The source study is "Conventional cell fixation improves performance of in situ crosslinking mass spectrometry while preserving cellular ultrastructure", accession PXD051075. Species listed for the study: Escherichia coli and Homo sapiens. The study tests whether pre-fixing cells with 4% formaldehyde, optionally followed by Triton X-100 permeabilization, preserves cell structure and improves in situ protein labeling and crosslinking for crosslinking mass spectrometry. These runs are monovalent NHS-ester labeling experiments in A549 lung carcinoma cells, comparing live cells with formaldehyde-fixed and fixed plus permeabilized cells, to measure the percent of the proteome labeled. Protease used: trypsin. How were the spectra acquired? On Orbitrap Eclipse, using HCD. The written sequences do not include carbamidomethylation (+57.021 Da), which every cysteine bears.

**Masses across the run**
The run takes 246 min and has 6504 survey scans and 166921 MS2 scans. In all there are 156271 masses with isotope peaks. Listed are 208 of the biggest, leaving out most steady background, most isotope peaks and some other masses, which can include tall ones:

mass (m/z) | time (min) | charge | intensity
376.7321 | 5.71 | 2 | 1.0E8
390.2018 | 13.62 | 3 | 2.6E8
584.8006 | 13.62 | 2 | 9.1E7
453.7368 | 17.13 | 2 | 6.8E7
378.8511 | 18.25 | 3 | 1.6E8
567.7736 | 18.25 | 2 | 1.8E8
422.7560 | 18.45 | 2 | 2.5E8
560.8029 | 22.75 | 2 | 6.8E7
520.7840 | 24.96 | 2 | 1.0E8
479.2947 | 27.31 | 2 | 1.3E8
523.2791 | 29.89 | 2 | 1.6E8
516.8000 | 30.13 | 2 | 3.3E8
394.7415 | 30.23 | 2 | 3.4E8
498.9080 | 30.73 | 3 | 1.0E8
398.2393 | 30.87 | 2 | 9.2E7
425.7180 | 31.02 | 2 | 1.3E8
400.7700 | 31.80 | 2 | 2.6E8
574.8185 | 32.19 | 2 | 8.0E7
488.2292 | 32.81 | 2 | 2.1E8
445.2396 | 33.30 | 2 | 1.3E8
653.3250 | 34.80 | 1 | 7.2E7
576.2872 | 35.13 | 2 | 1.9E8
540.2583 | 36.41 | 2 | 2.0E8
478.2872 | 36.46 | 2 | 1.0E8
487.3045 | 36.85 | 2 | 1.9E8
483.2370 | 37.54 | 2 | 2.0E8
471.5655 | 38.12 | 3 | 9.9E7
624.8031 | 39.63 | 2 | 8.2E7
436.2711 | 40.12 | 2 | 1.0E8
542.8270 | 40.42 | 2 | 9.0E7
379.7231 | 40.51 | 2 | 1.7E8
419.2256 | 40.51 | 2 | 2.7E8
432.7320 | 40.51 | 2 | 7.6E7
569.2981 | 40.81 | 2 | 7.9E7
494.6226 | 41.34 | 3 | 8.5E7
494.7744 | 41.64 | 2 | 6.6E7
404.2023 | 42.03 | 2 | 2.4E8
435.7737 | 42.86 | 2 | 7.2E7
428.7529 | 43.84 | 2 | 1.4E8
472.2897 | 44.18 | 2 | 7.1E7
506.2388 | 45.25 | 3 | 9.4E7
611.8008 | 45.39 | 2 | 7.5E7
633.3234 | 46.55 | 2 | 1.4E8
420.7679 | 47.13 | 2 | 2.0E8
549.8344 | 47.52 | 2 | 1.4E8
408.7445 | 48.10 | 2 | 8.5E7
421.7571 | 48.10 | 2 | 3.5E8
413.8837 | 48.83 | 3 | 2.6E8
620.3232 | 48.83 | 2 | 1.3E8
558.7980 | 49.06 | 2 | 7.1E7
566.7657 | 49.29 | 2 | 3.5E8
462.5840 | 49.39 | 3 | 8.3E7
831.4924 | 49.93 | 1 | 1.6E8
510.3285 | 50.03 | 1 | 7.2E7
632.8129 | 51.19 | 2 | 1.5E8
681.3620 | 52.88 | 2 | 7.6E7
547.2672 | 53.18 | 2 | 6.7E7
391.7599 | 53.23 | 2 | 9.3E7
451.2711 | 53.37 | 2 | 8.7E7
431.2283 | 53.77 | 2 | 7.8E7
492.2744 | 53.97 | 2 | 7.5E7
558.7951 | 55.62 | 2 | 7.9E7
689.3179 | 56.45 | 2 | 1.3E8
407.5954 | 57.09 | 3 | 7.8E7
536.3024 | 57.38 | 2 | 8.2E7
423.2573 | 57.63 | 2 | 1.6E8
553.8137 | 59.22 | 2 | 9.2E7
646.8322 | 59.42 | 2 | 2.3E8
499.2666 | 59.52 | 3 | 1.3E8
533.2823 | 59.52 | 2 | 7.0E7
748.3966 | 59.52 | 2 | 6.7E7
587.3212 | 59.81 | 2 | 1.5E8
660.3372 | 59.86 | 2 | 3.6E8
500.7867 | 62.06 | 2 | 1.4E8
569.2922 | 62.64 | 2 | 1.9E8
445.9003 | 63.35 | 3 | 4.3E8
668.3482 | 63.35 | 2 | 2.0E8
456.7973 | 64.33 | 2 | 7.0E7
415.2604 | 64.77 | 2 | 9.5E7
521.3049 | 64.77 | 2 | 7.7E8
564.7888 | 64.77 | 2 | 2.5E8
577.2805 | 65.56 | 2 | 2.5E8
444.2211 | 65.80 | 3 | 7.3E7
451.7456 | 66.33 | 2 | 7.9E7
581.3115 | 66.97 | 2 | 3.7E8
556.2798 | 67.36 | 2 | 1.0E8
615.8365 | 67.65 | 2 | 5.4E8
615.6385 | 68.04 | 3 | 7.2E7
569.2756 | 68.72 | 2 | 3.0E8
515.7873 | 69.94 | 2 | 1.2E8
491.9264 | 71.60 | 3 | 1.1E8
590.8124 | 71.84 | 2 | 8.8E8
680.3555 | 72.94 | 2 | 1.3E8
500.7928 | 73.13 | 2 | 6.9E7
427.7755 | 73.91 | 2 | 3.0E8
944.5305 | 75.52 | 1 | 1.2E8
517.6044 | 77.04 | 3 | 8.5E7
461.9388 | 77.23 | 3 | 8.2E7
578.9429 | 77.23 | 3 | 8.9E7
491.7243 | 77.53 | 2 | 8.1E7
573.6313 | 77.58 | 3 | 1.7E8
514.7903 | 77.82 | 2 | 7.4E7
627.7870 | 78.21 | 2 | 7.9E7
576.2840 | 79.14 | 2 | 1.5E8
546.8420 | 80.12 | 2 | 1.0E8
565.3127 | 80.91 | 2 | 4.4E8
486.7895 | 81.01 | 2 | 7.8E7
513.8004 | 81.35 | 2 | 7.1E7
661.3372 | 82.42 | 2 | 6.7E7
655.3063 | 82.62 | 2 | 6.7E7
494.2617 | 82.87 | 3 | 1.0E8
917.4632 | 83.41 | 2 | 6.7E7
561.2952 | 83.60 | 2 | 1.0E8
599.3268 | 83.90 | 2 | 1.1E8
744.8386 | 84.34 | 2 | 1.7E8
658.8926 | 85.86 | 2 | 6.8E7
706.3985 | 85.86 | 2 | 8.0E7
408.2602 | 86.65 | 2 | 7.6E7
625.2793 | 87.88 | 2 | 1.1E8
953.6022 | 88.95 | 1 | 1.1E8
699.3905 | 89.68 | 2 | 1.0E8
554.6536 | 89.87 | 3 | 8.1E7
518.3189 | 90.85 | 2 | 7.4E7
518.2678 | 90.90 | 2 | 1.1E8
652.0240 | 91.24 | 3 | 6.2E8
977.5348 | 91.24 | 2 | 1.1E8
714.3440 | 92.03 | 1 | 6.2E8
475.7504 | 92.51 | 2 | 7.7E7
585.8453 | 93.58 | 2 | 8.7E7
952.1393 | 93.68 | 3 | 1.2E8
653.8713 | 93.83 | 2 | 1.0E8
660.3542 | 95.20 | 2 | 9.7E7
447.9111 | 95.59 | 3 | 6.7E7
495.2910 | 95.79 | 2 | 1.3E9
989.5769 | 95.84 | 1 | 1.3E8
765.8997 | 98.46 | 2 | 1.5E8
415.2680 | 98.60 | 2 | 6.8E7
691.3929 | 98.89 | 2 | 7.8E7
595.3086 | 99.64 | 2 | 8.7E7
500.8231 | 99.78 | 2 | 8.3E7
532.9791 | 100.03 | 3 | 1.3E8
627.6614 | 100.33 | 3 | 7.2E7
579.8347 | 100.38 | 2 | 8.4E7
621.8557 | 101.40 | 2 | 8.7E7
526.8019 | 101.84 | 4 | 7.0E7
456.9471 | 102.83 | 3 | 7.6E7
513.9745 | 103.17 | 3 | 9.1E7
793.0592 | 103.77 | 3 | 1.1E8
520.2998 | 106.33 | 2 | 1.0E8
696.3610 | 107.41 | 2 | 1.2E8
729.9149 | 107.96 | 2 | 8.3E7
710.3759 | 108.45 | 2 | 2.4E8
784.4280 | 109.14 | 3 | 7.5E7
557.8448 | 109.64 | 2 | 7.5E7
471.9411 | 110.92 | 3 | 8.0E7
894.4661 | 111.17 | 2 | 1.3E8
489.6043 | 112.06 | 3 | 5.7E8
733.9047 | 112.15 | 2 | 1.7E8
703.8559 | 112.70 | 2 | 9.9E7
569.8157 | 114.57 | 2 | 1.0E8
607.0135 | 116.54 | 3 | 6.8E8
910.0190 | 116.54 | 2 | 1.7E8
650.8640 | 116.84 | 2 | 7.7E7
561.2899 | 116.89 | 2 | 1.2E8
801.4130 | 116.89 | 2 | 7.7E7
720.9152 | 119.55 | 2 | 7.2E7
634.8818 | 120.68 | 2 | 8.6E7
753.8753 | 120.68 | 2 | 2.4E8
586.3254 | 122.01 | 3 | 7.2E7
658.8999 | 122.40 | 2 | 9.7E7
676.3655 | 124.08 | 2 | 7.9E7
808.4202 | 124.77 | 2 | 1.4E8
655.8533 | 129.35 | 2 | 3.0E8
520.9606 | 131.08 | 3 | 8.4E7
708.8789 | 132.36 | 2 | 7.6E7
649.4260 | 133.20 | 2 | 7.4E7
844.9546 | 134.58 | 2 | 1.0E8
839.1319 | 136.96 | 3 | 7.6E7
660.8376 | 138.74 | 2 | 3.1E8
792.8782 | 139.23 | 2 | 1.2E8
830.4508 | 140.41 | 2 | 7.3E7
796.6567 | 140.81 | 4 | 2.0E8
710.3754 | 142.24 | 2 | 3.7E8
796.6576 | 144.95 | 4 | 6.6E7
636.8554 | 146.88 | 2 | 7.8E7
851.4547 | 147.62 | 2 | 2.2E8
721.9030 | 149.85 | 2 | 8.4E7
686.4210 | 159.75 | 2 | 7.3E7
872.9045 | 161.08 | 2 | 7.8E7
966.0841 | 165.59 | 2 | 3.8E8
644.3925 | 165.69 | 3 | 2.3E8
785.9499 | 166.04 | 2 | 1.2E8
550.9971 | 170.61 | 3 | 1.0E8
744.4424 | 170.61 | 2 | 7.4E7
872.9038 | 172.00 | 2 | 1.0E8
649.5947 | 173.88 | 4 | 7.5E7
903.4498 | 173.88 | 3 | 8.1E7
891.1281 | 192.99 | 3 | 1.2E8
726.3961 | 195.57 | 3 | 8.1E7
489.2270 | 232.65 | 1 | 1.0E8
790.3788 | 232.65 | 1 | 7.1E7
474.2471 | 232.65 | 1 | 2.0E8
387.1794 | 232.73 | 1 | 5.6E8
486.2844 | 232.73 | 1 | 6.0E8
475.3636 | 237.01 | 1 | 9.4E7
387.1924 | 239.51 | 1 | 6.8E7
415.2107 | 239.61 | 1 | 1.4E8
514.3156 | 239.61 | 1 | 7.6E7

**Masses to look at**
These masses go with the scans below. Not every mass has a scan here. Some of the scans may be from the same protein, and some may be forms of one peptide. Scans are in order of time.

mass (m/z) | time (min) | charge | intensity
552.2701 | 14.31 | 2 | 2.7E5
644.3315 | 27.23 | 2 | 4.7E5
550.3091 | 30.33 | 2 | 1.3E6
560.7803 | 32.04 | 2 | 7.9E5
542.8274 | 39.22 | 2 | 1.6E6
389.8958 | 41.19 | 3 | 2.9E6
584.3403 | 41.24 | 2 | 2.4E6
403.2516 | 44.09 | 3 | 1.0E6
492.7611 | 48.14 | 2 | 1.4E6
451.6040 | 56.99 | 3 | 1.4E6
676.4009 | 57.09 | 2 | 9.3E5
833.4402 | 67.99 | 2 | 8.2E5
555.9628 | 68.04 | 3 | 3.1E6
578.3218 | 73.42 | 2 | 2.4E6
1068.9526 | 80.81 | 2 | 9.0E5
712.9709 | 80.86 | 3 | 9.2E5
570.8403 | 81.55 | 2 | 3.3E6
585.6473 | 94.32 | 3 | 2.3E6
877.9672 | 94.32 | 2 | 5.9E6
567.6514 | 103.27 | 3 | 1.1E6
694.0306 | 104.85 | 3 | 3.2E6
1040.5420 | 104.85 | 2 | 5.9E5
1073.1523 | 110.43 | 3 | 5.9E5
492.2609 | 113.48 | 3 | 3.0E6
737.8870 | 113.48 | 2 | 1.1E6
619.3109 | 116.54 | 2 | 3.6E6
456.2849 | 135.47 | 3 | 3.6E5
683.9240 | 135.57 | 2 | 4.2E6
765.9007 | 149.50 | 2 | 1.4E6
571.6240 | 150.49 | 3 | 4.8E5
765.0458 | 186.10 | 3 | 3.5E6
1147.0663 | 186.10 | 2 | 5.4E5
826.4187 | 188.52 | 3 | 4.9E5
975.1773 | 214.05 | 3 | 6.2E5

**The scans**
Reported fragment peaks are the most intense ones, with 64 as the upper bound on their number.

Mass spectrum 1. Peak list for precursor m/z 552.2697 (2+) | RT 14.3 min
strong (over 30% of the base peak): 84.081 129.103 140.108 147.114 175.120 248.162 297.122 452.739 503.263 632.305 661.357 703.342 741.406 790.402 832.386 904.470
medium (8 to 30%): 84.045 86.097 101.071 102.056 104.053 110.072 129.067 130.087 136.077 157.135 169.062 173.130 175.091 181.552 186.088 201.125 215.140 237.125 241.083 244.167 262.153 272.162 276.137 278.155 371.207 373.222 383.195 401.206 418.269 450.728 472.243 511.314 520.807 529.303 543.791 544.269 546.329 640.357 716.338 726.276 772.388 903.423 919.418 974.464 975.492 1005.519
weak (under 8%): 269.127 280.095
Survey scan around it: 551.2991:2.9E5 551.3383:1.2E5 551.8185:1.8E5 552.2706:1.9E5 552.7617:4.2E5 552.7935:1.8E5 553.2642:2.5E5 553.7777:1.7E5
Call: K[Propionyl]SEAPSGESR
Certainty: 90%
Close rivals: none close
Protein: Eukaryotic translation initiation factor 3 subunit C (EIF3C, Q99613) (or a close relative)
Annotation: 632.305: y6, 832.386: y8, 175.120: y1, 703.342: y7, 919.418: y9, 272.162: b2, 401.206: b3, 157.135: a1, 84.045: immonium E-H2O, 244.167: a2, 102.056: immonium E, 472.243: b4, 383.195: b3-H2O, 262.153: y2

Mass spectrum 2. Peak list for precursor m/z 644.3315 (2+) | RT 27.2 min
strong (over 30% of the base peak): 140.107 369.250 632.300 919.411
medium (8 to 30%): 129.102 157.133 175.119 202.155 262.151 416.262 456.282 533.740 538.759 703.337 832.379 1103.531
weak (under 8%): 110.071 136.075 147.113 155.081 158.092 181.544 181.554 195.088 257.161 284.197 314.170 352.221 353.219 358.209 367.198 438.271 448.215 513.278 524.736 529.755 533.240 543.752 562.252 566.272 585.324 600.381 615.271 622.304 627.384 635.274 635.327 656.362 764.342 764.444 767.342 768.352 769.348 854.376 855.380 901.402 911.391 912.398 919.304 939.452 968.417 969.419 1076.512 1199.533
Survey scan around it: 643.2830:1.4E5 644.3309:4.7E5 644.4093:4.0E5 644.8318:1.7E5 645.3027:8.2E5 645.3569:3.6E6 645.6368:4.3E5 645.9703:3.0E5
Compared with scan 1, this peptide measures about 184.12 Da heavier. Recurring here: that scan's y1, y2, y6, y7, y8 and y9. Moved by the same mass: scan 1's b2 to 456.282 (b3 here), b3 to 585.324 (b4 here), b4 to 656.362 (b5 here).
Call: K[Propionyl]K[Propionyl]SEAPSGESR
Certainty: 90%
Close rivals: none close
Protein: Eukaryotic translation initiation factor 3 subunit C (EIF3C, Q99613) (or a close relative)
Annotation: 919.411: y9, 632.300: y6, 369.250: b2, 703.337: y7, 1103.531: y10, 175.119: y1, 832.379: y8, 456.282: b3, 157.133: a1, 262.151: y2, 635.327: prec-H2O^2+, 901.402: y9-H2O, 585.324: b4, 656.362: b5, 158.092: y1-NH3, 615.271: y6-NH3, 448.215: y4, 543.752: y10-NH3^2+, 352.221: b2-NH3, 438.271: b3-H2O

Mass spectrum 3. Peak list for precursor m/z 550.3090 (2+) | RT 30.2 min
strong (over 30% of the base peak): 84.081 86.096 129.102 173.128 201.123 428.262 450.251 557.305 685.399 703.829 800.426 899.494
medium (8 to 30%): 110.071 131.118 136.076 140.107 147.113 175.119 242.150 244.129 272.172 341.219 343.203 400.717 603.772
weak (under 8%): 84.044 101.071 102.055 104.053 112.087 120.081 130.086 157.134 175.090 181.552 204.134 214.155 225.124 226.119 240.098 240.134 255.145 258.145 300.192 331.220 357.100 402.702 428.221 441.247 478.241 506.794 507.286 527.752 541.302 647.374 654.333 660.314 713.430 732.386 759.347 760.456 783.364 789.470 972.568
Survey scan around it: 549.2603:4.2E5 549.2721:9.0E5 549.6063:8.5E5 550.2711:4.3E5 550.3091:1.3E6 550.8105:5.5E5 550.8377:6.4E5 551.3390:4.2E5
Call: SIVDKEGVPR
Certainty: 99%
Close rivals: none close
Protein: Eukaryotic translation initiation factor 3 subunit C (EIF3C, Q99613) (or a close relative)
Annotation: 173.128: a2, 800.426: y7, 201.123: b2, 899.494: y8, 557.305: y5, 450.251: y8^2+, 86.096: immonium L/I, 685.399: y6, 84.081: immonium K-NH3, 428.262: y4, 175.119: y1, 272.172: y2, 343.203: y6^2+, 400.717: y7^2+, 244.129: internal DK, 84.044: immonium E-H2O, 541.302: prec-H2O^2+, 255.145: y2-NH3, 506.794: y9^2+, 102.055: immonium E, 258.145: internal KE, 112.087: immonium R-NH3, 300.192: b3, 240.134: internal KE-H2O, 441.247: y8-H2O^2+

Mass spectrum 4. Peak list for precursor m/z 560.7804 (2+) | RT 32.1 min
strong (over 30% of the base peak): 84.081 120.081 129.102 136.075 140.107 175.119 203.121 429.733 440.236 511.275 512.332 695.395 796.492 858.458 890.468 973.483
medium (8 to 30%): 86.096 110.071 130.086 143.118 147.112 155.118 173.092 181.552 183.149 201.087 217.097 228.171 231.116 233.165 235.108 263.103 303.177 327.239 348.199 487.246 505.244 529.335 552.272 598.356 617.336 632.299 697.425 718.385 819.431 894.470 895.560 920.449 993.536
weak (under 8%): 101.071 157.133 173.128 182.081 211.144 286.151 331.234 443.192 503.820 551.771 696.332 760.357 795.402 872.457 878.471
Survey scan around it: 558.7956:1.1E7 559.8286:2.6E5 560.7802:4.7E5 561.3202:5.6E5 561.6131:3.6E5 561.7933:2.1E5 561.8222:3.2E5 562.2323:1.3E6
Call: FDYK[Propionyl]AHQR
Certainty: 90%
Close rivals: none close
Protein: Eukaryotic translation initiation factor 3 subunit C (EIF3C, Q99613) (or a close relative)
Annotation: 511.275: y4, 120.081: immonium F, 429.733: y6^2+, 695.395: y5, 136.075: immonium Y, 858.458: y6, 175.119: y1, 440.236: y3, 973.483: y7, 303.177: y2, 487.246: y7^2+, 263.103: b2, 348.199: y5^2+, 235.108: a2, 110.071: immonium H, 552.272: prec-NH3^2+, 551.771: prec-H2O^2+, 286.151: y2-NH3, 101.071: immonium Q

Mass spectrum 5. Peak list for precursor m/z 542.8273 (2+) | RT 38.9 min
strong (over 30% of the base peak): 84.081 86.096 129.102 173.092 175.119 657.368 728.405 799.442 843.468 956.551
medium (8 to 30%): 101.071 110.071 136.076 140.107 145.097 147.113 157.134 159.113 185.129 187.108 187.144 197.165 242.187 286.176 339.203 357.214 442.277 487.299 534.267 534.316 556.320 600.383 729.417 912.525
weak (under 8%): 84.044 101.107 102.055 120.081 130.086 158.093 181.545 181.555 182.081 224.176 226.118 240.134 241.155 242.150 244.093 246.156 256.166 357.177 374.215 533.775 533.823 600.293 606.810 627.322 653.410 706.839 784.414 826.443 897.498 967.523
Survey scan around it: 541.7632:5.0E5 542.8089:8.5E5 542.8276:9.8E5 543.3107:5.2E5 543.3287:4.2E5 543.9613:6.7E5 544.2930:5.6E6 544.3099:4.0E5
Call: KLNEILQAR
Certainty: 99%
Close rivals: none close
Protein: Eukaryotic translation initiation factor 3 subunit C (EIF3C, Q99613) (or a close relative)
Annotation: 843.468: y7, 84.081: immonium K-NH3, 86.096: immonium L/I, 956.551: y8, 175.119: y1, 600.383: y5, 487.299: y4, 534.316: prec-NH3^2+, 101.071: immonium Q, 242.187: b2, 339.203: b3-NH3, 101.107: a1, 84.044: immonium E-H2O, 374.215: y3, 826.443: y7-NH3, 533.823: prec-H2O^2+, 224.176: b2-H2O, 158.093: y1-NH3, 246.156: y2, 357.177: internal LNE, 102.055: immonium E
Another precursor seems to contribute: TALAATNPAVR (2+, m/z 542.81): 173.092: b2, 286.176: b3, 357.214: b4, 442.277: y4, 556.320: y5, 657.368: y6, 728.405: y7, 799.442: y8, 912.525: y9

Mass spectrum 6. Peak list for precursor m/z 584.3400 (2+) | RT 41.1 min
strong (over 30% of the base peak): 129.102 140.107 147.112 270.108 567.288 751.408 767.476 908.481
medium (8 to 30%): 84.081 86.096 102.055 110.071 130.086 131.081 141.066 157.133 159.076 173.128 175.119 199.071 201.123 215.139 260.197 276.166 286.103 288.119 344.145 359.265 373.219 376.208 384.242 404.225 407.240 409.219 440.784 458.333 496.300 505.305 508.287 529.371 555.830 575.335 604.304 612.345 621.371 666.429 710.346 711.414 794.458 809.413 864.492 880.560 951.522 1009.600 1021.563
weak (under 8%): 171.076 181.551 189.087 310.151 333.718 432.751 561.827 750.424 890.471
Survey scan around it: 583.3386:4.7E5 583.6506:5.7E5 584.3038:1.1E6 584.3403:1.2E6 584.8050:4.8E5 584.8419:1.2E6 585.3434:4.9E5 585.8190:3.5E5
Call: GTEITHAVVIK
Certainty: 99%
Close rivals: none close
Protein: Eukaryotic translation initiation factor 3 subunit C (EIF3C, Q99613) (or a close relative)
Annotation: 767.476: y7, 147.112: y1, 908.481: b9, 270.108: b3-H2O, 129.102: y1-H2O, 809.413: b8, 86.096: immonium L/I, 288.119: b3, 260.197: y2, 666.429: y6, 130.086: y1-NH3, 84.081: immonium K-NH3, 141.066: b2-H2O, 880.560: y8, 529.371: y5, 710.346: b7, 575.335: prec-H2O^2+, 102.055: immonium E, 159.076: b2, 505.305: y9^2+, 1009.600: y9, 384.242: y7^2+, 409.219: internal THAV, 359.265: y3, 458.333: y4, 496.300: y9-H2O^2+, 131.081: a2, 1021.563: b10, 440.784: y8^2+, 110.071: immonium H, 407.240: internal HAVV, 215.139: internal IT, 555.830: y10^2+, 333.718: y6^2+, 310.151: internal THA, 890.471: b9-H2O

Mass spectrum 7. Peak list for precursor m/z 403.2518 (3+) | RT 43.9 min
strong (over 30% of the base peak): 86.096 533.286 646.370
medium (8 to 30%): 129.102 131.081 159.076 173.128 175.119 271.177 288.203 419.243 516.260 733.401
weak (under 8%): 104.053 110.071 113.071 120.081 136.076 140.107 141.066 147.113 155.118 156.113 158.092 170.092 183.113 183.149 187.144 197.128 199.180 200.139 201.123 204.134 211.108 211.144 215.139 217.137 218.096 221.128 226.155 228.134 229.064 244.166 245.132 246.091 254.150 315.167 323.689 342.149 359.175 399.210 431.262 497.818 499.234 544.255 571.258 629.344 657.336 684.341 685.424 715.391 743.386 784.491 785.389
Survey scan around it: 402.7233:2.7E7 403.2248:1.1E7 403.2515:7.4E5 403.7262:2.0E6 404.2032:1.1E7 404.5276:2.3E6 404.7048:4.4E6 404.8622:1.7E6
Call: GGVPLVKEK[Propionyl]PK
Certainty: 30%
Close rivals: GGVPLVK[Propionyl]EKPK (10%); GVGTRHKALIR (5%)
Protein: Eukaryotic translation initiation factor 3 subunit C (EIF3C, Q99613) (or a close relative), if the peptide is right
Annotation, taking the likeliest candidate: 86.096: immonium L/I, 129.102: y1-H2O, 147.113: y1, 226.155: y2-H2O, 244.166: y2, 685.424: y5, 784.491: y6, 497.818: y8^2+

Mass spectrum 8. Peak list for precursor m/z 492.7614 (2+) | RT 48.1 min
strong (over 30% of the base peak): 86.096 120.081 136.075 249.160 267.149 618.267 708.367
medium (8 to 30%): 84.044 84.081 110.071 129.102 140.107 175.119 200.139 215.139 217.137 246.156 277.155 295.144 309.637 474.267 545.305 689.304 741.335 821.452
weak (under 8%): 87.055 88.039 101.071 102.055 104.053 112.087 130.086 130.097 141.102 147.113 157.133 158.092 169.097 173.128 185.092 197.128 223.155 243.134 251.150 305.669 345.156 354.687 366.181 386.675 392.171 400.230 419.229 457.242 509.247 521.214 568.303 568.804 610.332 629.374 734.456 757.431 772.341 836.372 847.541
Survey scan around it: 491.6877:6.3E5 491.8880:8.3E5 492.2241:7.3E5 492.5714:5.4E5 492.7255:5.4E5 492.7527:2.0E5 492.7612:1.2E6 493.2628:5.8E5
Call: YIYAK[Propionyl]DR
Certainty: 90%
Close rivals: none close
Protein: Eukaryotic translation initiation factor 3 subunit C (EIF3C, Q99613) (or a close relative)
Annotation: 708.367: y5, 136.075: immonium Y, 249.160: a2, 86.096: immonium L/I, 175.119: y1, 545.305: y4, 277.155: b2, 474.267: y3, 821.452: y6, 457.242: y3-NH3, 419.229: internal YAK[Propionyl], 88.039: immonium D, 158.092: y1-NH3, 112.087: immonium R-NH3, 354.687: y5^2+

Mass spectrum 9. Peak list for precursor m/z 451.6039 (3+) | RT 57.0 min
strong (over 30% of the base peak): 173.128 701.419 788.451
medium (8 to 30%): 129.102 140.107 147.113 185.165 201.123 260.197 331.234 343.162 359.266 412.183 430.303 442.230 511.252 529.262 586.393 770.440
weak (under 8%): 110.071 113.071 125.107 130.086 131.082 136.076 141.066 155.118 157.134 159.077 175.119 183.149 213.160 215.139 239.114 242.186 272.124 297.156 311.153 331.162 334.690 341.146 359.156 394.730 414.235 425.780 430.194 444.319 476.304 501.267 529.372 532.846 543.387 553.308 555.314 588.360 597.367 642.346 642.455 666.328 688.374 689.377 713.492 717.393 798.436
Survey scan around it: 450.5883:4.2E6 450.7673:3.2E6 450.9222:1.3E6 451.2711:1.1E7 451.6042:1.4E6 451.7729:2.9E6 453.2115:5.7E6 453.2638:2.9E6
Call: GTEITHAVVIK[Propionyl]K isolated at M+1
Certainty: 90%
Close rivals: none close
Protein: Eukaryotic translation initiation factor 3 subunit C (EIF3C, Q99613) (or a close relative)
Annotation: 129.102: y1-H2O, 147.113: y1, 331.234: y2, 131.082: a2, 425.780: y7^2+, 713.492: y6, 130.086: y1-NH3, 444.319: y3, 543.387: y4, 110.071: immonium H, 159.077: b2, 476.304: y8^2+, 642.455: y5, 141.066: b2-H2O, 597.367: y10^2+, 588.360: y10-H2O^2+, 532.846: y9^2+, 311.153: b6-H2O^2+

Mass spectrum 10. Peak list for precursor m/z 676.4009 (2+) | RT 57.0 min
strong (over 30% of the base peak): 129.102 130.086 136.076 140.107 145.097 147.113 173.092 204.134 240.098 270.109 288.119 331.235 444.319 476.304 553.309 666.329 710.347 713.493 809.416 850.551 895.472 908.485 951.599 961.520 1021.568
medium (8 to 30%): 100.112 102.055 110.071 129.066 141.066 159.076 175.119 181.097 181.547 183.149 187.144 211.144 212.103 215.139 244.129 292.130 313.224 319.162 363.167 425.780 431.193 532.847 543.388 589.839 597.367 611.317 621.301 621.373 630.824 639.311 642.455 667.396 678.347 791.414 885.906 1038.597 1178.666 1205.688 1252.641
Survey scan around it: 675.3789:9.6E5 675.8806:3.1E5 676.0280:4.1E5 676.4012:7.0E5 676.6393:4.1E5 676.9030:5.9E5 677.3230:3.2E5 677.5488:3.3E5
Compared with scan 6, the neutral mass is about 184.12 Da heavier. Shared peaks include scan 6's b2, b3, b7, b8, b9, b10 and y1. Moved by the same mass: that scan's y2 to 444.319 (y3 here), y3 to 543.388 (y4 here), y4 to 642.455 (y5 here), y5 to 713.493 (y6 here), y6 to 850.551 (y7 here).
Call: GTEITHAVVIK[Propionyl]K
Certainty: 90%
Close rivals: none close
Protein: Eukaryotic translation initiation factor 3 subunit C (EIF3C, Q99613) (or a close relative)
Annotation: 331.235: y2, 129.102: y1-H2O, 951.599: y8, 908.485: b9, 1021.568: b10, 270.109: b3-H2O, 147.113: y1, 850.551: y7, 713.493: y6, 809.416: b8, 710.347: b7, 288.119: b3, 476.304: y8^2+, 444.319: y3, 130.086: y1-NH3, 425.780: y7^2+, 543.388: y4, 667.396: prec-H2O^2+, 642.455: y5, 110.071: immonium H, 215.139: internal IT, 1205.688: b11, 639.311: b6, 159.076: b2, 102.055: immonium E, 187.144: internal IT-CO, 611.317: a6, 141.066: b2-H2O, 532.847: y9^2+, 597.367: y10^2+, 313.224: y2-H2O, 621.301: b6-H2O

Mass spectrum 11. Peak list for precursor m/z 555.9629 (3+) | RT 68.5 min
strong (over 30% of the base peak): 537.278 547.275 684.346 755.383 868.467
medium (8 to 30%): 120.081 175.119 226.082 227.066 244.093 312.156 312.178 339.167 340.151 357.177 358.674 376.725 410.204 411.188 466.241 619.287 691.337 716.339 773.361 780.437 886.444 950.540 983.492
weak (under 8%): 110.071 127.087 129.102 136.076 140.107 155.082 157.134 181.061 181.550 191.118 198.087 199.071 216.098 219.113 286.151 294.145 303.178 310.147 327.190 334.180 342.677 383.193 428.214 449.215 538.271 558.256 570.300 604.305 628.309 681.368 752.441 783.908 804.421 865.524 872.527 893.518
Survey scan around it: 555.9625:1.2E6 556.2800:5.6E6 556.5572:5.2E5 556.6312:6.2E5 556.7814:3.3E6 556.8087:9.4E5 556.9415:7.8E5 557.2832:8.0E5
Call: VGERQPLLGPPESMR
Certainty: 99%
Close rivals: none close
Protein: Eukaryotic translation initiation factor 3 subunit C (EIF3C, Q99613) (or a close relative)
Annotation: 411.188: internal PPES, 619.287: y5, 773.361: y7, 358.674: y6^2+, 175.119: y1, 886.444: y8, 716.339: y6, 950.540: b9, 780.437: b7, 893.518: b8, 570.300: b5, 129.102: a2, 604.305: y11-NH3^2+, 752.441: a7, 783.908: y14^2+, 334.180: b6^2+, 865.524: a8, 310.147: y5^2+
Another precursor seems to contribute: QDIAFAYQR (2+, m/z 556.28): 244.093: b2, 303.178: y2, 357.177: b3, 428.214: b4, 466.241: y3, 537.278: y4, 684.346: y5, 755.383: y6, 868.467: y7, 983.492: y8

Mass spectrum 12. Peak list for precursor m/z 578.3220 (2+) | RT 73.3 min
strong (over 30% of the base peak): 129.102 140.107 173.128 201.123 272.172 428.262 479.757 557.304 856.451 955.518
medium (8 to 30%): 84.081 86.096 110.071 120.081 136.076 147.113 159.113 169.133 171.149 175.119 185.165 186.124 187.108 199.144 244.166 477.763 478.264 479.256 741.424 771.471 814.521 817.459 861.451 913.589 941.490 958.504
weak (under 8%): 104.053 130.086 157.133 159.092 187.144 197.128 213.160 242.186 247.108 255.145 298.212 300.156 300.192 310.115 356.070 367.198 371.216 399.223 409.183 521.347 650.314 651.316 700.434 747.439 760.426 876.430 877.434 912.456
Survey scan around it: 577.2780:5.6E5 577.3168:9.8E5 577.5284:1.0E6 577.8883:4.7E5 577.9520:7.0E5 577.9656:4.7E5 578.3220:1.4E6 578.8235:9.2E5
Relative to scan 3, the neutral mass is about 56.03 Da heavier. Recurring here: that scan's b2, b3, y1, y2, y4 and y5. Moved by the same mass, divided by the ion's charge: scan 3's y6 to 741.424, y6^2+ to 371.216, y7 to 856.451, y8 to 955.518, y8^2+ to 478.264.
Call: SIVDK[Propionyl]EGVPR
Certainty: 90%
Close rivals: none close
Protein: Eukaryotic translation initiation factor 3 subunit C (EIF3C, Q99613) (or a close relative)
Annotation: 173.128: a2, 955.518: y8, 856.451: y7, 272.172: y2, 201.123: b2, 557.304: y5, 428.262: y4, 741.424: y6, 175.119: y1, 478.264: y8^2+, 86.096: immonium L/I, 169.133: internal VP-CO, 185.165: internal IV-CO, 197.128: internal VP, 255.145: y2-NH3, 371.216: y6^2+, 300.192: b3, 300.156: internal DK[Propionyl], 213.160: internal IV, 399.223: internal VDK[Propionyl]

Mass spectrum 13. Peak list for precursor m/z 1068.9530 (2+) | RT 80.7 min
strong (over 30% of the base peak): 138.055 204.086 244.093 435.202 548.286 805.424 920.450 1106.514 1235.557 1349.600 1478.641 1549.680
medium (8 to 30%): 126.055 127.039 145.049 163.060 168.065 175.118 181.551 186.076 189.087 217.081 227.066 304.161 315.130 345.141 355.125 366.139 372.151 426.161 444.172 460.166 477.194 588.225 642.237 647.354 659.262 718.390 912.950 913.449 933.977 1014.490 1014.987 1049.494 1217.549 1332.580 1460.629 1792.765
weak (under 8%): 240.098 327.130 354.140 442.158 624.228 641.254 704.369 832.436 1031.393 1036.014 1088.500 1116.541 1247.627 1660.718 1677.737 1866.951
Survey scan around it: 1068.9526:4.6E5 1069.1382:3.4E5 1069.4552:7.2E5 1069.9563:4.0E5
Call: SEQDQAENEGEDSAVLMER
Certainty: 99%
Close rivals: none close
Protein: Eukaryotic translation initiation factor 3 subunit C (EIF3C, Q99613) (or a close relative)
Annotation: 1106.514: y10, 548.286: y4, 1349.600: y12, 1549.680: y14, 1478.641: y13, 805.424: y7, 435.202: y3, 920.450: y8, 244.093: internal QD, 1235.557: y11, 175.118: y1, 304.161: y2, 647.354: y5, 217.081: b2, 345.141: b3, 460.166: b4, 372.151: internal QDQ, 1049.494: y9, 659.262: b6, 1792.765: y16, 1217.549: y11-H2O, 718.390: y6, 1332.580: y12-NH3, 1460.629: y13-H2O, 189.087: a2, 588.225: b5, 642.237: b6-NH3, 315.130: internal DQA, 444.172: internal DQAE, 1677.737: y15, 1660.718: y15-NH3, 641.254: b6-H2O, 442.158: b4-H2O, 1031.393: b9, 327.130: b3-H2O, 1088.500: y10-H2O

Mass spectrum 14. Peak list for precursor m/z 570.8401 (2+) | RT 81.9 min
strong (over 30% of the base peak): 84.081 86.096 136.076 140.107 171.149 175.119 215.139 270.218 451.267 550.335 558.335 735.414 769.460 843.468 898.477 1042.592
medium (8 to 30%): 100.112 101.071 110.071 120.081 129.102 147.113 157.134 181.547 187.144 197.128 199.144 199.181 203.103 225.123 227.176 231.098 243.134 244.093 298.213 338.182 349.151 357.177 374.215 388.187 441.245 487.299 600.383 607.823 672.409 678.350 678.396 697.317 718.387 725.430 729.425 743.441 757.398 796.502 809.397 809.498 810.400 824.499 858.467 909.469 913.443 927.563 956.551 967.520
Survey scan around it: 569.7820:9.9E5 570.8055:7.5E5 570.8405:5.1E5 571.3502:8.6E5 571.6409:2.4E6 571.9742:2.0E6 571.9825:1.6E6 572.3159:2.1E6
Relative to scan 5, the neutral mass is about 56.03 Da heavier. The peaks in common include scan 5's y1, y3, y4, y5, y7 and y8. Shifted by that mass: that scan's b2 to 298.213.
Call: K[Propionyl]LNEILQAR
Certainty: 90%
Close rivals: none close
Protein: Eukaryotic translation initiation factor 3 subunit C (EIF3C, Q99613) (or a close relative)
Annotation: 843.468: y7, 270.218: a2, 86.096: immonium L/I, 175.119: y1, 487.299: y4, 157.134: a1, 956.551: y8, 298.213: b2, 729.425: y6, 600.383: y5, 101.071: immonium Q, 374.215: y3, 357.177: internal LNE

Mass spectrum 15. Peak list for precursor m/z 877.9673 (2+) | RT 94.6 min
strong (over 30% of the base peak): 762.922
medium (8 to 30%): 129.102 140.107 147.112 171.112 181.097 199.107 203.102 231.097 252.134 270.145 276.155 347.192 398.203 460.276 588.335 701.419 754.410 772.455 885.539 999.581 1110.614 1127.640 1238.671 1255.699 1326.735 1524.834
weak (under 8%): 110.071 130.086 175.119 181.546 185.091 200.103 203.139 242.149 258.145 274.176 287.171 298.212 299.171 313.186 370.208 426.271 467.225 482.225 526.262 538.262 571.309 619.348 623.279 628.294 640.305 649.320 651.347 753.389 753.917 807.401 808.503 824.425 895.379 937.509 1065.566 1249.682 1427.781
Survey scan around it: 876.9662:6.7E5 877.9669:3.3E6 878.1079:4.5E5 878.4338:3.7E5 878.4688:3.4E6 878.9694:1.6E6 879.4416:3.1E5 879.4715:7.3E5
Call: TEPTAQQNLALQLAEK
Certainty: 99%
Close rivals: none close
Protein: Eukaryotic translation initiation factor 3 subunit C (EIF3C, Q99613) (or a close relative)
Annotation: 762.922: y14^2+, 772.455: y7, 999.581: y9, 1127.640: y10, 1326.735: y12, 1255.699: y11, 701.419: y6, 460.276: y4, 347.192: y3, 754.410: y14-NH3^2+, 398.203: internal PTAQ, 203.102: a2, 231.097: b2, 199.107: internal PT, 588.335: y5, 885.539: y8, 252.134: internal PTA-H2O, 1524.834: y14, 1238.671: y11-NH3, 129.102: y1-H2O, 1110.614: y10-NH3, 181.097: internal PT-H2O, 276.155: y2, 171.112: internal PT-CO, 147.112: y1, 270.145: internal PTA, 526.262: internal PTAQQ, 1427.781: y13, 258.145: y2-H2O, 753.917: y14-H2O^2+, 571.309: y5-NH3, 482.225: b5-H2O, 242.149: internal LQ, 313.186: internal ALQ, 628.294: b6, 426.271: internal LALQ, 200.103: internal AQ, 299.171: internal NLA, 130.086: y1-NH3, 640.305: internal PTAQQN, 298.212: internal LAL, 619.348: y11-H2O^2+

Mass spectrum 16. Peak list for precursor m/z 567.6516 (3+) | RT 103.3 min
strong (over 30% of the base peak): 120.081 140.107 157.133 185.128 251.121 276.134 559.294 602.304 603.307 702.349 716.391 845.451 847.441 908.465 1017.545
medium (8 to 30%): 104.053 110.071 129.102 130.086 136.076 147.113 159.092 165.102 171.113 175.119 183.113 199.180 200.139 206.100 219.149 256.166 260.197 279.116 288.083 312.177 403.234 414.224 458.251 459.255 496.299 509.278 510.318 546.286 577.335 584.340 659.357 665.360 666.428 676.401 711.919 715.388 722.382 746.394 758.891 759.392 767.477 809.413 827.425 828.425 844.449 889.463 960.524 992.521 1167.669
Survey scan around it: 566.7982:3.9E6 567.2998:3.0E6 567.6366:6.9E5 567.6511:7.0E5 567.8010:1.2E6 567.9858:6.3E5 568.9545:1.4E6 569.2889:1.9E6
Compared with scan 6, the neutral mass is about 533.27 Da heavier. Recurring here: that scan's y1, y2, y6 and y7.
Call: MFAK[Propionyl]GTEITHAVVIK
Certainty: 90%
Close rivals: none close
Protein: Eukaryotic translation initiation factor 3 subunit C (EIF3C, Q99613) (or a close relative)
Annotation: 120.081: immonium F, 251.121: a2, 1167.669: y11, 711.919: y13^2+, 279.116: b2, 147.113: y1, 584.340: y11^2+, 767.477: y7, 129.102: y1-H2O, 676.401: y12^2+, 260.197: y2, 130.086: y1-NH3, 104.053: immonium M, 110.071: immonium H, 403.234: internal FAK[Propionyl], 666.428: y6, 496.299: y9-H2O^2+

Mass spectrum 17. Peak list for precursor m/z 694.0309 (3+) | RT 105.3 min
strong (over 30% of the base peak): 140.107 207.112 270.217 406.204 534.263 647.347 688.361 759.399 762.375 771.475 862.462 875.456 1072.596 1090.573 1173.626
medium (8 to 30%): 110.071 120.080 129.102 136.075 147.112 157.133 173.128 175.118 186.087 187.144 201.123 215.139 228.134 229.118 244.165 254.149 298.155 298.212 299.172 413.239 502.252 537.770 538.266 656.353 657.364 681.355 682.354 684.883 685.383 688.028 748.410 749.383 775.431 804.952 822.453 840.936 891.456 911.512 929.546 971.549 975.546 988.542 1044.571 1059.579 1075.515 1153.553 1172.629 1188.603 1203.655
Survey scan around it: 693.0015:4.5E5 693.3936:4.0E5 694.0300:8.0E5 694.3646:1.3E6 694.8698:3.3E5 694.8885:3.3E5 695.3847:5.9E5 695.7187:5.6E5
Call: QGLTK[Propionyl]DAHNALLDIQSSGR
Certainty: 90%
Close rivals: none close
Protein: Eukaryotic translation initiation factor 3 subunit C (EIF3C, Q99613) (or a close relative)
Annotation: 875.456: y8, 762.375: y7, 688.361: prec-NH3^3+, 647.347: y6, 534.263: y5, 406.204: y4, 1173.626: y11, 538.266: b10-NH3^2+, 413.239: internal ALLD, 988.542: y9, 688.028: prec-H2O^3+, 502.252: b9-H2O^2+, 1075.515: b10-NH3, 537.770: b10-H2O^2+, 175.118: y1, 1059.579: y10, 891.456: y16^2+, 1188.603: b11-NH3, 298.212: internal ALL, 110.071: immonium H, 299.172: b3, 840.936: y15^2+, 186.087: b2, 681.355: b6-H2O

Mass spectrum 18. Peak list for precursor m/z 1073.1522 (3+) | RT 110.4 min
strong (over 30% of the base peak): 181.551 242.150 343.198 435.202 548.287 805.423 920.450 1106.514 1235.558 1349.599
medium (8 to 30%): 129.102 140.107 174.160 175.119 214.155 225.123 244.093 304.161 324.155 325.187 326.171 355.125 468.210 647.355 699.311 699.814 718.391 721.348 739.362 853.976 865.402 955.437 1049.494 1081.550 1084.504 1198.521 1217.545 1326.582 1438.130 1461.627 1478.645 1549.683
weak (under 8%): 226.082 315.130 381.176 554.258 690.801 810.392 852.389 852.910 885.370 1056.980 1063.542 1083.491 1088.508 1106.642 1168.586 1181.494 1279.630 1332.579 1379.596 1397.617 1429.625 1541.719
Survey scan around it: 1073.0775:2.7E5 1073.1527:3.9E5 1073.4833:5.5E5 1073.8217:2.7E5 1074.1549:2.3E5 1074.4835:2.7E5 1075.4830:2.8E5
Compared with scan 13, this peptide measures about 1080.54 Da heavier. The peaks in common include that scan's y7, y8, y9, y10, y11, y12, y13 and y14.
Call: QLTPPEGSSK[Propionyl]SEQDQAENEGEDSAVLMER
Certainty: 90%
Close rivals: none close
Protein: Eukaryotic translation initiation factor 3 subunit C (EIF3C, Q99613) (or a close relative)
Annotation: 1106.514: y10, 548.287: y4, 435.202: y3, 242.150: b2, 343.198: b3, 1349.599: y12, 805.423: y7, 920.450: y8, 1235.558: y11, 175.119: y1, 647.355: y5, 1478.645: y13, 304.161: y2, 718.391: y6, 324.155: internal PPE, 244.093: internal QD, 214.155: a2, 326.171: b3-NH3, 1549.683: y14, 1049.494: y9, 1438.130: y26^2+, 1326.582: b25-H2O^2+, 325.187: b3-H2O, 225.123: b2-NH3, 1081.550: b10, 1217.545: y11-H2O, 468.210: internal PPEGS, 1461.627: y13-NH3, 1063.542: b10-H2O, 381.176: internal PPEG, 1429.625: y26-NH3^2+, 810.392: b8, 1168.586: b11, 315.130: internal DQA, 1088.508: y10-H2O, 1332.579: y12-NH3

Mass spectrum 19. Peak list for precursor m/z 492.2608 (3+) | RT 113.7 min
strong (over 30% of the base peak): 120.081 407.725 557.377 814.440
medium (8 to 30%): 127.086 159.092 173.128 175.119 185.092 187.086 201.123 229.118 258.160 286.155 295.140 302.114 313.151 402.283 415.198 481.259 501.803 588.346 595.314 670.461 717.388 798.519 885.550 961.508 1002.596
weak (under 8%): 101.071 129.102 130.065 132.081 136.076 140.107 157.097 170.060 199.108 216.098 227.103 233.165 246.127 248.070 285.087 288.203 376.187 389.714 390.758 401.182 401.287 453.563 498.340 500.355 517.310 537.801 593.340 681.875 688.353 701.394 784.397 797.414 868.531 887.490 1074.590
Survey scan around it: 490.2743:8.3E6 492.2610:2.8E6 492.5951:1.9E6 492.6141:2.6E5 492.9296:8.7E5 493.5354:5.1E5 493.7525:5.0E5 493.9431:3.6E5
Call: VWDLFPEADKVR
Certainty: 99%
Close rivals: none close
Protein: Eukaryotic translation initiation factor 3 subunit C (EIF3C, Q99613) (or a close relative)
Annotation: 814.440: y7, 407.725: y7^2+, 120.081: immonium F, 481.259: y8^2+, 201.123: internal DL-CO, 229.118: internal DL, 258.160: a2, 588.346: y5, 302.114: internal WD, 717.388: y6, 961.508: y8, 159.092: immonium W, 175.119: y1, 595.314: y10^2+, 402.283: y3, 286.155: b2, 415.198: internal WDL, 227.103: internal PE, 401.182: b3, 517.310: y4, 537.801: y9^2+, 688.353: y11^2+, 376.187: internal DLF, 1074.590: y9, 199.108: internal PE-CO, 797.414: y7-NH3

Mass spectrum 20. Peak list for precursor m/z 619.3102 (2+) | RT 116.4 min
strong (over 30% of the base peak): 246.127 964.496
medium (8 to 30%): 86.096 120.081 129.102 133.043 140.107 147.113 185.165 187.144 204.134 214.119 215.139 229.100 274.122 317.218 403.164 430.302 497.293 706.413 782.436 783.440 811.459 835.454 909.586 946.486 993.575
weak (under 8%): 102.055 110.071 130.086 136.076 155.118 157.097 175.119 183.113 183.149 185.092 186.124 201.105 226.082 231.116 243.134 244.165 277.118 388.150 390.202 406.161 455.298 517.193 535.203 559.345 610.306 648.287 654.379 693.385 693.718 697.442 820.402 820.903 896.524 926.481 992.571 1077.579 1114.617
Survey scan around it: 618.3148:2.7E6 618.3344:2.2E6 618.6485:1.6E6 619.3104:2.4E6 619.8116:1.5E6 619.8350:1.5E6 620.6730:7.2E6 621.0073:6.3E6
Call: CLEEFELLGK
Certainty: 99%
Close rivals: none close
Protein: Eukaryotic translation initiation factor 3 subunit C (EIF3C, Q99613) (or a close relative)
Annotation: 246.127: a2, 964.496: y8, 274.122: b2, 204.134: y2, 835.454: y7, 317.218: y3, 133.043: a1, 706.413: y6, 403.164: b3, 86.096: immonium L/I, 120.081: immonium F, 129.102: y1-H2O, 430.302: y4, 215.139: internal LE-CO, 946.486: y8-H2O, 147.113: y1, 610.306: prec-H2O^2+, 277.118: internal EF, 243.134: internal LE, 559.345: y5, 186.124: y2-H2O, 406.161: internal EEF, 535.203: internal EEFE, 390.202: internal FEL, 1077.579: y9, 388.150: internal EEF-H2O, 102.055: immonium E, 130.086: y1-NH3

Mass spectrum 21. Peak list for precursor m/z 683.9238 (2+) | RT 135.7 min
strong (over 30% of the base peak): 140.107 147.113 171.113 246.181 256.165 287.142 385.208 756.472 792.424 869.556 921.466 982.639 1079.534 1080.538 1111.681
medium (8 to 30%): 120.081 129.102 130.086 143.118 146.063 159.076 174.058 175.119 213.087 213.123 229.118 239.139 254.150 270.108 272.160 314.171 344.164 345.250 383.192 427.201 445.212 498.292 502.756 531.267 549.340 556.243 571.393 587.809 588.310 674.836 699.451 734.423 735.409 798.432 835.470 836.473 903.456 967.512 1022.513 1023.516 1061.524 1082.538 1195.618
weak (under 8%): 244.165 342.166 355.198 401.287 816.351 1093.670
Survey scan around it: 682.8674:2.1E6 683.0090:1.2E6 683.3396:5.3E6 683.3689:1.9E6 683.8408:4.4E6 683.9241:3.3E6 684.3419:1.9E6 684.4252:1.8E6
Call: AK[Propionyl]ELLGQGLLLR
Certainty: 90%
Close rivals: none close
Protein: Eukaryotic translation initiation factor 3 subunit C (EIF3C, Q99613) (or a close relative)
Annotation: 756.472: y7, 1111.681: y10, 256.165: b2, 869.556: y8, 385.208: b3, 982.639: y9, 175.119: y1, 498.292: b4, 571.393: y5, 239.139: b2-NH3, 835.470: b8-H2O, 699.451: y6, 401.287: y3, 1093.670: y10-H2O

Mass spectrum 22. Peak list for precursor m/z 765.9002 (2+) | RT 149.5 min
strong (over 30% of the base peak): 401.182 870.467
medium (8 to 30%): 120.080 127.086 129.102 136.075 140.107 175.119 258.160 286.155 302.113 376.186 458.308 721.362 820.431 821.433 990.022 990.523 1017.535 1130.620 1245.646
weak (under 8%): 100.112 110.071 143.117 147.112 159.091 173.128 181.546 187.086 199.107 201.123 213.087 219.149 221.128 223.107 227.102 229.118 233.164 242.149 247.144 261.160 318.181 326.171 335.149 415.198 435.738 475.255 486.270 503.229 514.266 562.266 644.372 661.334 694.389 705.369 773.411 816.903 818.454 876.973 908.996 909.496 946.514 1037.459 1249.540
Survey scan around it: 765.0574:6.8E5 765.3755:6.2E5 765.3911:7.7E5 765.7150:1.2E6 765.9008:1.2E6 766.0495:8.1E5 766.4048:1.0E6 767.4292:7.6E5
Relative to scan 19, this peptide measures about 56.03 Da heavier. The peaks in common include scan 19's b2, b3 and y1. Shifted by that mass, divided by the ion's charge: scan 19's y3 to 458.308, y5 to 644.372, y6 to 773.411, y7 to 870.467, y7^2+ to 435.738.
Call: VWDLFPEADK[Propionyl]VR
Certainty: 90%
Close rivals: none close
Protein: Eukaryotic translation initiation factor 3 subunit C (EIF3C, Q99613) (or a close relative)
Annotation: 870.467: y7, 401.182: b3, 1017.535: y8, 120.080: immonium F, 1245.646: y10, 302.113: internal WD, 286.155: b2, 175.119: y1, 458.308: y3, 258.160: a2, 1130.620: y9, 376.186: internal DLF, 415.198: internal WDL, 261.160: internal LF, 644.372: y5, 233.164: internal LF-CO, 159.091: immonium W, 514.266: b4, 201.123: internal DL-CO, 229.118: internal DL, 486.270: a4, 227.102: internal PE, 773.411: y6, 661.334: b5, 199.107: internal PE-CO, 562.266: internal WDLF, 435.738: y7^2+

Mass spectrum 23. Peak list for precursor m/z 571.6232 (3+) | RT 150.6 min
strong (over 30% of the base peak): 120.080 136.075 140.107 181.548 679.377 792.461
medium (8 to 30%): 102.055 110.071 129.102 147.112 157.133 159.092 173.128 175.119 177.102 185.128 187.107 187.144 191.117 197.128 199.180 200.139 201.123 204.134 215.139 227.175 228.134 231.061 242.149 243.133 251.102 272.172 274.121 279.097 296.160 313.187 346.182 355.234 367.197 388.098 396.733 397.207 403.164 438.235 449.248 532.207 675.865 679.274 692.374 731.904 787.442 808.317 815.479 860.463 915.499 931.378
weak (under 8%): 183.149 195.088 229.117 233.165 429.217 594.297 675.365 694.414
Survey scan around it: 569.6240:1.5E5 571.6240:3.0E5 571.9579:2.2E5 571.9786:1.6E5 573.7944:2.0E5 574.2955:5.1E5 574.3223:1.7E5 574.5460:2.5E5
Against scan 20, this peptide measures about 475.24 Da heavier. Shared peaks include scan 20's b2, b3, y1 and y2. Moved by the same mass: that scan's y3 to 792.461 (y7 here).
Call: CLEEFELLGK[Propionyl]AYGK
Certainty: 90%
Close rivals: none close
Protein: Eukaryotic translation initiation factor 3 subunit C (EIF3C, Q99613) (or a close relative)
Annotation: 679.377: y6, 120.080: immonium F, 136.075: immonium Y, 792.461: y7, 808.317: b6, 129.102: y1-H2O, 147.112: y1, 367.197: y3, 532.207: b4, 313.187: internal GK[Propionyl]A, 204.134: y2, 679.274: b5, 102.055: immonium E, 438.235: y4, 187.107: y2-NH3, 403.164: b3, 274.121: b2, 396.733: y7^2+, 355.234: internal LGK[Propionyl]

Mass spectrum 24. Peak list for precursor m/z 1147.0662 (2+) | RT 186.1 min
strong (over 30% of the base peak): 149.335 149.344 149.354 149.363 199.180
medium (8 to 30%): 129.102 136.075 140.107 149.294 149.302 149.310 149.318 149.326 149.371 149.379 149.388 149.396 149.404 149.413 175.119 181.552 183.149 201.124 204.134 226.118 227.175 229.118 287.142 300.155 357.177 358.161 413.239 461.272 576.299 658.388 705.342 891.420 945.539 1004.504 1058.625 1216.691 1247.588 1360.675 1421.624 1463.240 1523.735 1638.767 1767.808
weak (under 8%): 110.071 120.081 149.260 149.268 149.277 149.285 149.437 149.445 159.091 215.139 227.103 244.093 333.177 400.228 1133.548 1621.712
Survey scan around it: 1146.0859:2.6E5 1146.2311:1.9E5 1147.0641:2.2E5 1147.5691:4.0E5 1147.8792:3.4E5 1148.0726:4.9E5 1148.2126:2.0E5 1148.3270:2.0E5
Call: ILADLEDYLNELWEDKEGK
Certainty: 99%
Close rivals: none close
Protein: Eukaryotic translation initiation factor 3 subunit C (EIF3C, Q99613) (or a close relative)
Annotation: 199.180: a2, 227.175: b2, 300.155: internal LAD, 413.239: b4, 1247.588: y10, 1360.675: y11, 891.420: y7, 705.342: y6, 1638.767: y13, 461.272: y4, 576.299: y5, 129.102: y1-H2O, 358.161: internal DLE, 1004.504: y8, 1523.735: y12, 204.134: y2, 1767.808: y14, 136.075: immonium Y, 357.177: internal LNE, 1133.548: y9, 159.091: immonium W, 333.177: y3
Another precursor seems to contribute: SDDELLDDFFHDQSTATSQAGTLSSIPTALTR (3+, m/z 1147.21): 175.119: y1, 658.388: y6, 945.539: y9, 1058.625: y10, 1216.691: y12

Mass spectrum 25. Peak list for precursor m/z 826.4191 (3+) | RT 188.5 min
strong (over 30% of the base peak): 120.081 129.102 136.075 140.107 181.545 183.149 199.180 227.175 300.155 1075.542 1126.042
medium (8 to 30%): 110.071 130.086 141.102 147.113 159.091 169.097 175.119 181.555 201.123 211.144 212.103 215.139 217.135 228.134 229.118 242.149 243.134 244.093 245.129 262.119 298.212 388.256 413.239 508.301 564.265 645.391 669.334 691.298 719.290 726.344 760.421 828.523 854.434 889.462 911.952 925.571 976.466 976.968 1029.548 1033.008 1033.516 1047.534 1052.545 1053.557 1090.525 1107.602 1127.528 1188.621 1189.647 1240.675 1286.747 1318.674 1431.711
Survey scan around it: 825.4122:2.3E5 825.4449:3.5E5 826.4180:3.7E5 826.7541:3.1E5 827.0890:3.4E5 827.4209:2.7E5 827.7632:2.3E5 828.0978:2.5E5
Compared with scan 24, the neutral mass is about 184.12 Da heavier. Shared peaks include that scan's b2 and b4. Moved by the same mass: that scan's y2 to 388.256 (y3 here), y4 to 645.391 (y5 here), y5 to 760.421 (y6 here), y6 to 889.462 (y7 here), y7 to 1075.542 (y8 here).
Call: ILADLEDYLNELWEDKEGK[Propionyl]K
Certainty: 80%
Close rivals: none close
Protein: Eukaryotic translation initiation factor 3 subunit C (EIF3C, Q99613) (or a close relative), if the peptide is right
Annotation: 199.180: a2, 227.175: b2, 1126.042: y18^2+, 1075.542: y8, 136.075: immonium Y, 300.155: internal LAD, 129.102: y1-H2O, 159.091: immonium W, 1431.711: y11, 1033.516: y16^2+ isotope, 976.968: y15^2+ isotope, 1090.525: y17^2+, 889.462: y7, 413.239: b4, 645.391: y5, 760.421: y6, 147.113: y1, 976.466: y15^2+, 854.434: y13^2+, 911.952: y14^2+, 1188.621: y9, 1033.008: y16^2+, 298.212: b3, 388.256: y3, 130.086: y1-NH3

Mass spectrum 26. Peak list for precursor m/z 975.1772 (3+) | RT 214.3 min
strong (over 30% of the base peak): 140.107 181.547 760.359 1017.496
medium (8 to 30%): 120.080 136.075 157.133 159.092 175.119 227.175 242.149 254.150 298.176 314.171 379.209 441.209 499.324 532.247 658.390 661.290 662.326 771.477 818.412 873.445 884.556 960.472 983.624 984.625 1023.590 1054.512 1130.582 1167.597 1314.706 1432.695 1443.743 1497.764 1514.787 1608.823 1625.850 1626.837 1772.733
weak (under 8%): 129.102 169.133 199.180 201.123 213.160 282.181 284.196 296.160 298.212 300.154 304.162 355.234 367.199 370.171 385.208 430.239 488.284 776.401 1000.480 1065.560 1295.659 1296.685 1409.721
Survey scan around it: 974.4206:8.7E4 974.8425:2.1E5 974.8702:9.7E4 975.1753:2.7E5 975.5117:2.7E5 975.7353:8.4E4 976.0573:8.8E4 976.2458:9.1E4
Call: TEPTAQQNLALQLAEK[Propionyl]LGSLVENNER isolated at M+1
Certainty: 90%
Close rivals: none close
Protein: Eukaryotic translation initiation factor 3 subunit C (EIF3C, Q99613) (or a close relative)
Annotation: 1017.496: y9, 760.359: y6, 1130.582: y10, 960.472: y8, 661.290: y5, 175.119: y1, 873.445: y7, 1314.706: y11, 1443.743: y12, 1514.787: y13, 1054.512: b10, 532.247: y4, 314.171: internal LAE, 1497.764: y13-NH3, 1167.597: b11, 1608.823: b15, 355.234: internal LQL, 385.208: internal AEK[Propionyl], 298.212: internal LAL, 304.162: y2, 300.154: a3, 367.199: internal AEK[Propionyl]-H2O, 1295.659: b12, 1296.685: y11-H2O, 296.160: internal LAE-H2O

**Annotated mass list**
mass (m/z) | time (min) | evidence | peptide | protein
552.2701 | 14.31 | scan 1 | K[Propionyl]SEAPSGESR | EIF3C (or a close relative)
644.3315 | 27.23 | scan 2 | K[Propionyl]K[Propionyl]SEAPSGESR | EIF3C (or a close relative)
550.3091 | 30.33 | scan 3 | SIVDKEGVPR | EIF3C (or a close relative)
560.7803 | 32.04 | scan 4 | FDYK[Propionyl]AHQR | EIF3C (or a close relative)
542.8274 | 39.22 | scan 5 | KLNEILQAR | EIF3C (or a close relative)
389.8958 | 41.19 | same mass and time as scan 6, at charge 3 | GTEITHAVVIK | EIF3C (or a close relative)
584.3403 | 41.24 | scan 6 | GTEITHAVVIK | EIF3C (or a close relative)
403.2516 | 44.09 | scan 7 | GGVPLVKEK[Propionyl]PK (only a guess) | EIF3C (or a close relative), if the peptide is right
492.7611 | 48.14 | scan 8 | YIYAK[Propionyl]DR | EIF3C (or a close relative)
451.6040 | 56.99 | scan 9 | GTEITHAVVIK[Propionyl]K isolated at M+1 | EIF3C (or a close relative)
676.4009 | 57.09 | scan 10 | GTEITHAVVIK[Propionyl]K | EIF3C (or a close relative)
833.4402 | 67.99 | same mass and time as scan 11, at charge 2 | VGERQPLLGPPESMR | EIF3C (or a close relative)
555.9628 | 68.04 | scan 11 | VGERQPLLGPPESMR | EIF3C (or a close relative)
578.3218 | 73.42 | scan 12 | SIVDK[Propionyl]EGVPR | EIF3C (or a close relative)
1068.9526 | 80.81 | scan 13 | SEQDQAENEGEDSAVLMER | EIF3C (or a close relative)
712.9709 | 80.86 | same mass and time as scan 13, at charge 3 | SEQDQAENEGEDSAVLMER | EIF3C (or a close relative)
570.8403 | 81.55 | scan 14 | K[Propionyl]LNEILQAR | EIF3C (or a close relative)
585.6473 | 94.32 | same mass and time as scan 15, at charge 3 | TEPTAQQNLALQLAEK | EIF3C (or a close relative)
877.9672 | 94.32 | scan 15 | TEPTAQQNLALQLAEK | EIF3C (or a close relative)
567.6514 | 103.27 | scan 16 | MFAK[Propionyl]GTEITHAVVIK | EIF3C (or a close relative)
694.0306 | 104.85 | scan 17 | QGLTK[Propionyl]DAHNALLDIQSSGR | EIF3C (or a close relative)
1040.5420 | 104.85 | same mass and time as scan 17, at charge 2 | QGLTK[Propionyl]DAHNALLDIQSSGR | EIF3C (or a close relative)
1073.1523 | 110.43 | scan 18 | QLTPPEGSSK[Propionyl]SEQDQAENEGEDSAVLMER | EIF3C (or a close relative)
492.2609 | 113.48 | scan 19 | VWDLFPEADKVR | EIF3C (or a close relative)
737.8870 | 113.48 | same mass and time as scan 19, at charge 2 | VWDLFPEADKVR | EIF3C (or a close relative)
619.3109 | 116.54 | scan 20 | CLEEFELLGK | EIF3C (or a close relative)
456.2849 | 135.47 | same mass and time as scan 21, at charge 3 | AK[Propionyl]ELLGQGLLLR | EIF3C (or a close relative)
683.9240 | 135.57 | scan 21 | AK[Propionyl]ELLGQGLLLR | EIF3C (or a close relative)
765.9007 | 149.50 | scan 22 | VWDLFPEADK[Propionyl]VR | EIF3C (or a close relative)
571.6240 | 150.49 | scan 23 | CLEEFELLGK[Propionyl]AYGK | EIF3C (or a close relative)
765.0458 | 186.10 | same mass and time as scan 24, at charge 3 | ILADLEDYLNELWEDKEGK | EIF3C (or a close relative)
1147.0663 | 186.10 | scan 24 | ILADLEDYLNELWEDKEGK | EIF3C (or a close relative)
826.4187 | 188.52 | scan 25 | ILADLEDYLNELWEDKEGK[Propionyl]K (uncertain) | EIF3C (or a close relative), if the peptide is right
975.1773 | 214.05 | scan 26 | TEPTAQQNLALQLAEK[Propionyl]LGSLVENNER isolated at M+1 | EIF3C (or a close relative)

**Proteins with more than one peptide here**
- Scans 1, 2, 3, 4, 5, 6, 8, 9, 10, 11, 12, 13, 14, 15, 16, 17, 18, 19, 20, 21, 22, 23, 24 and 26: 20 peptides of Eukaryotic translation initiation factor 3 subunit C (EIF3C, Q99613). These scans cover residues 79-92, 95-104, 109-127, 199-209, 317-340, 514-550, 554-560, 623-653, 720-734, 765-776 and 847-872 of its 913 residues. Each could also come from a close relative. Scans 7 and 25 may belong here too.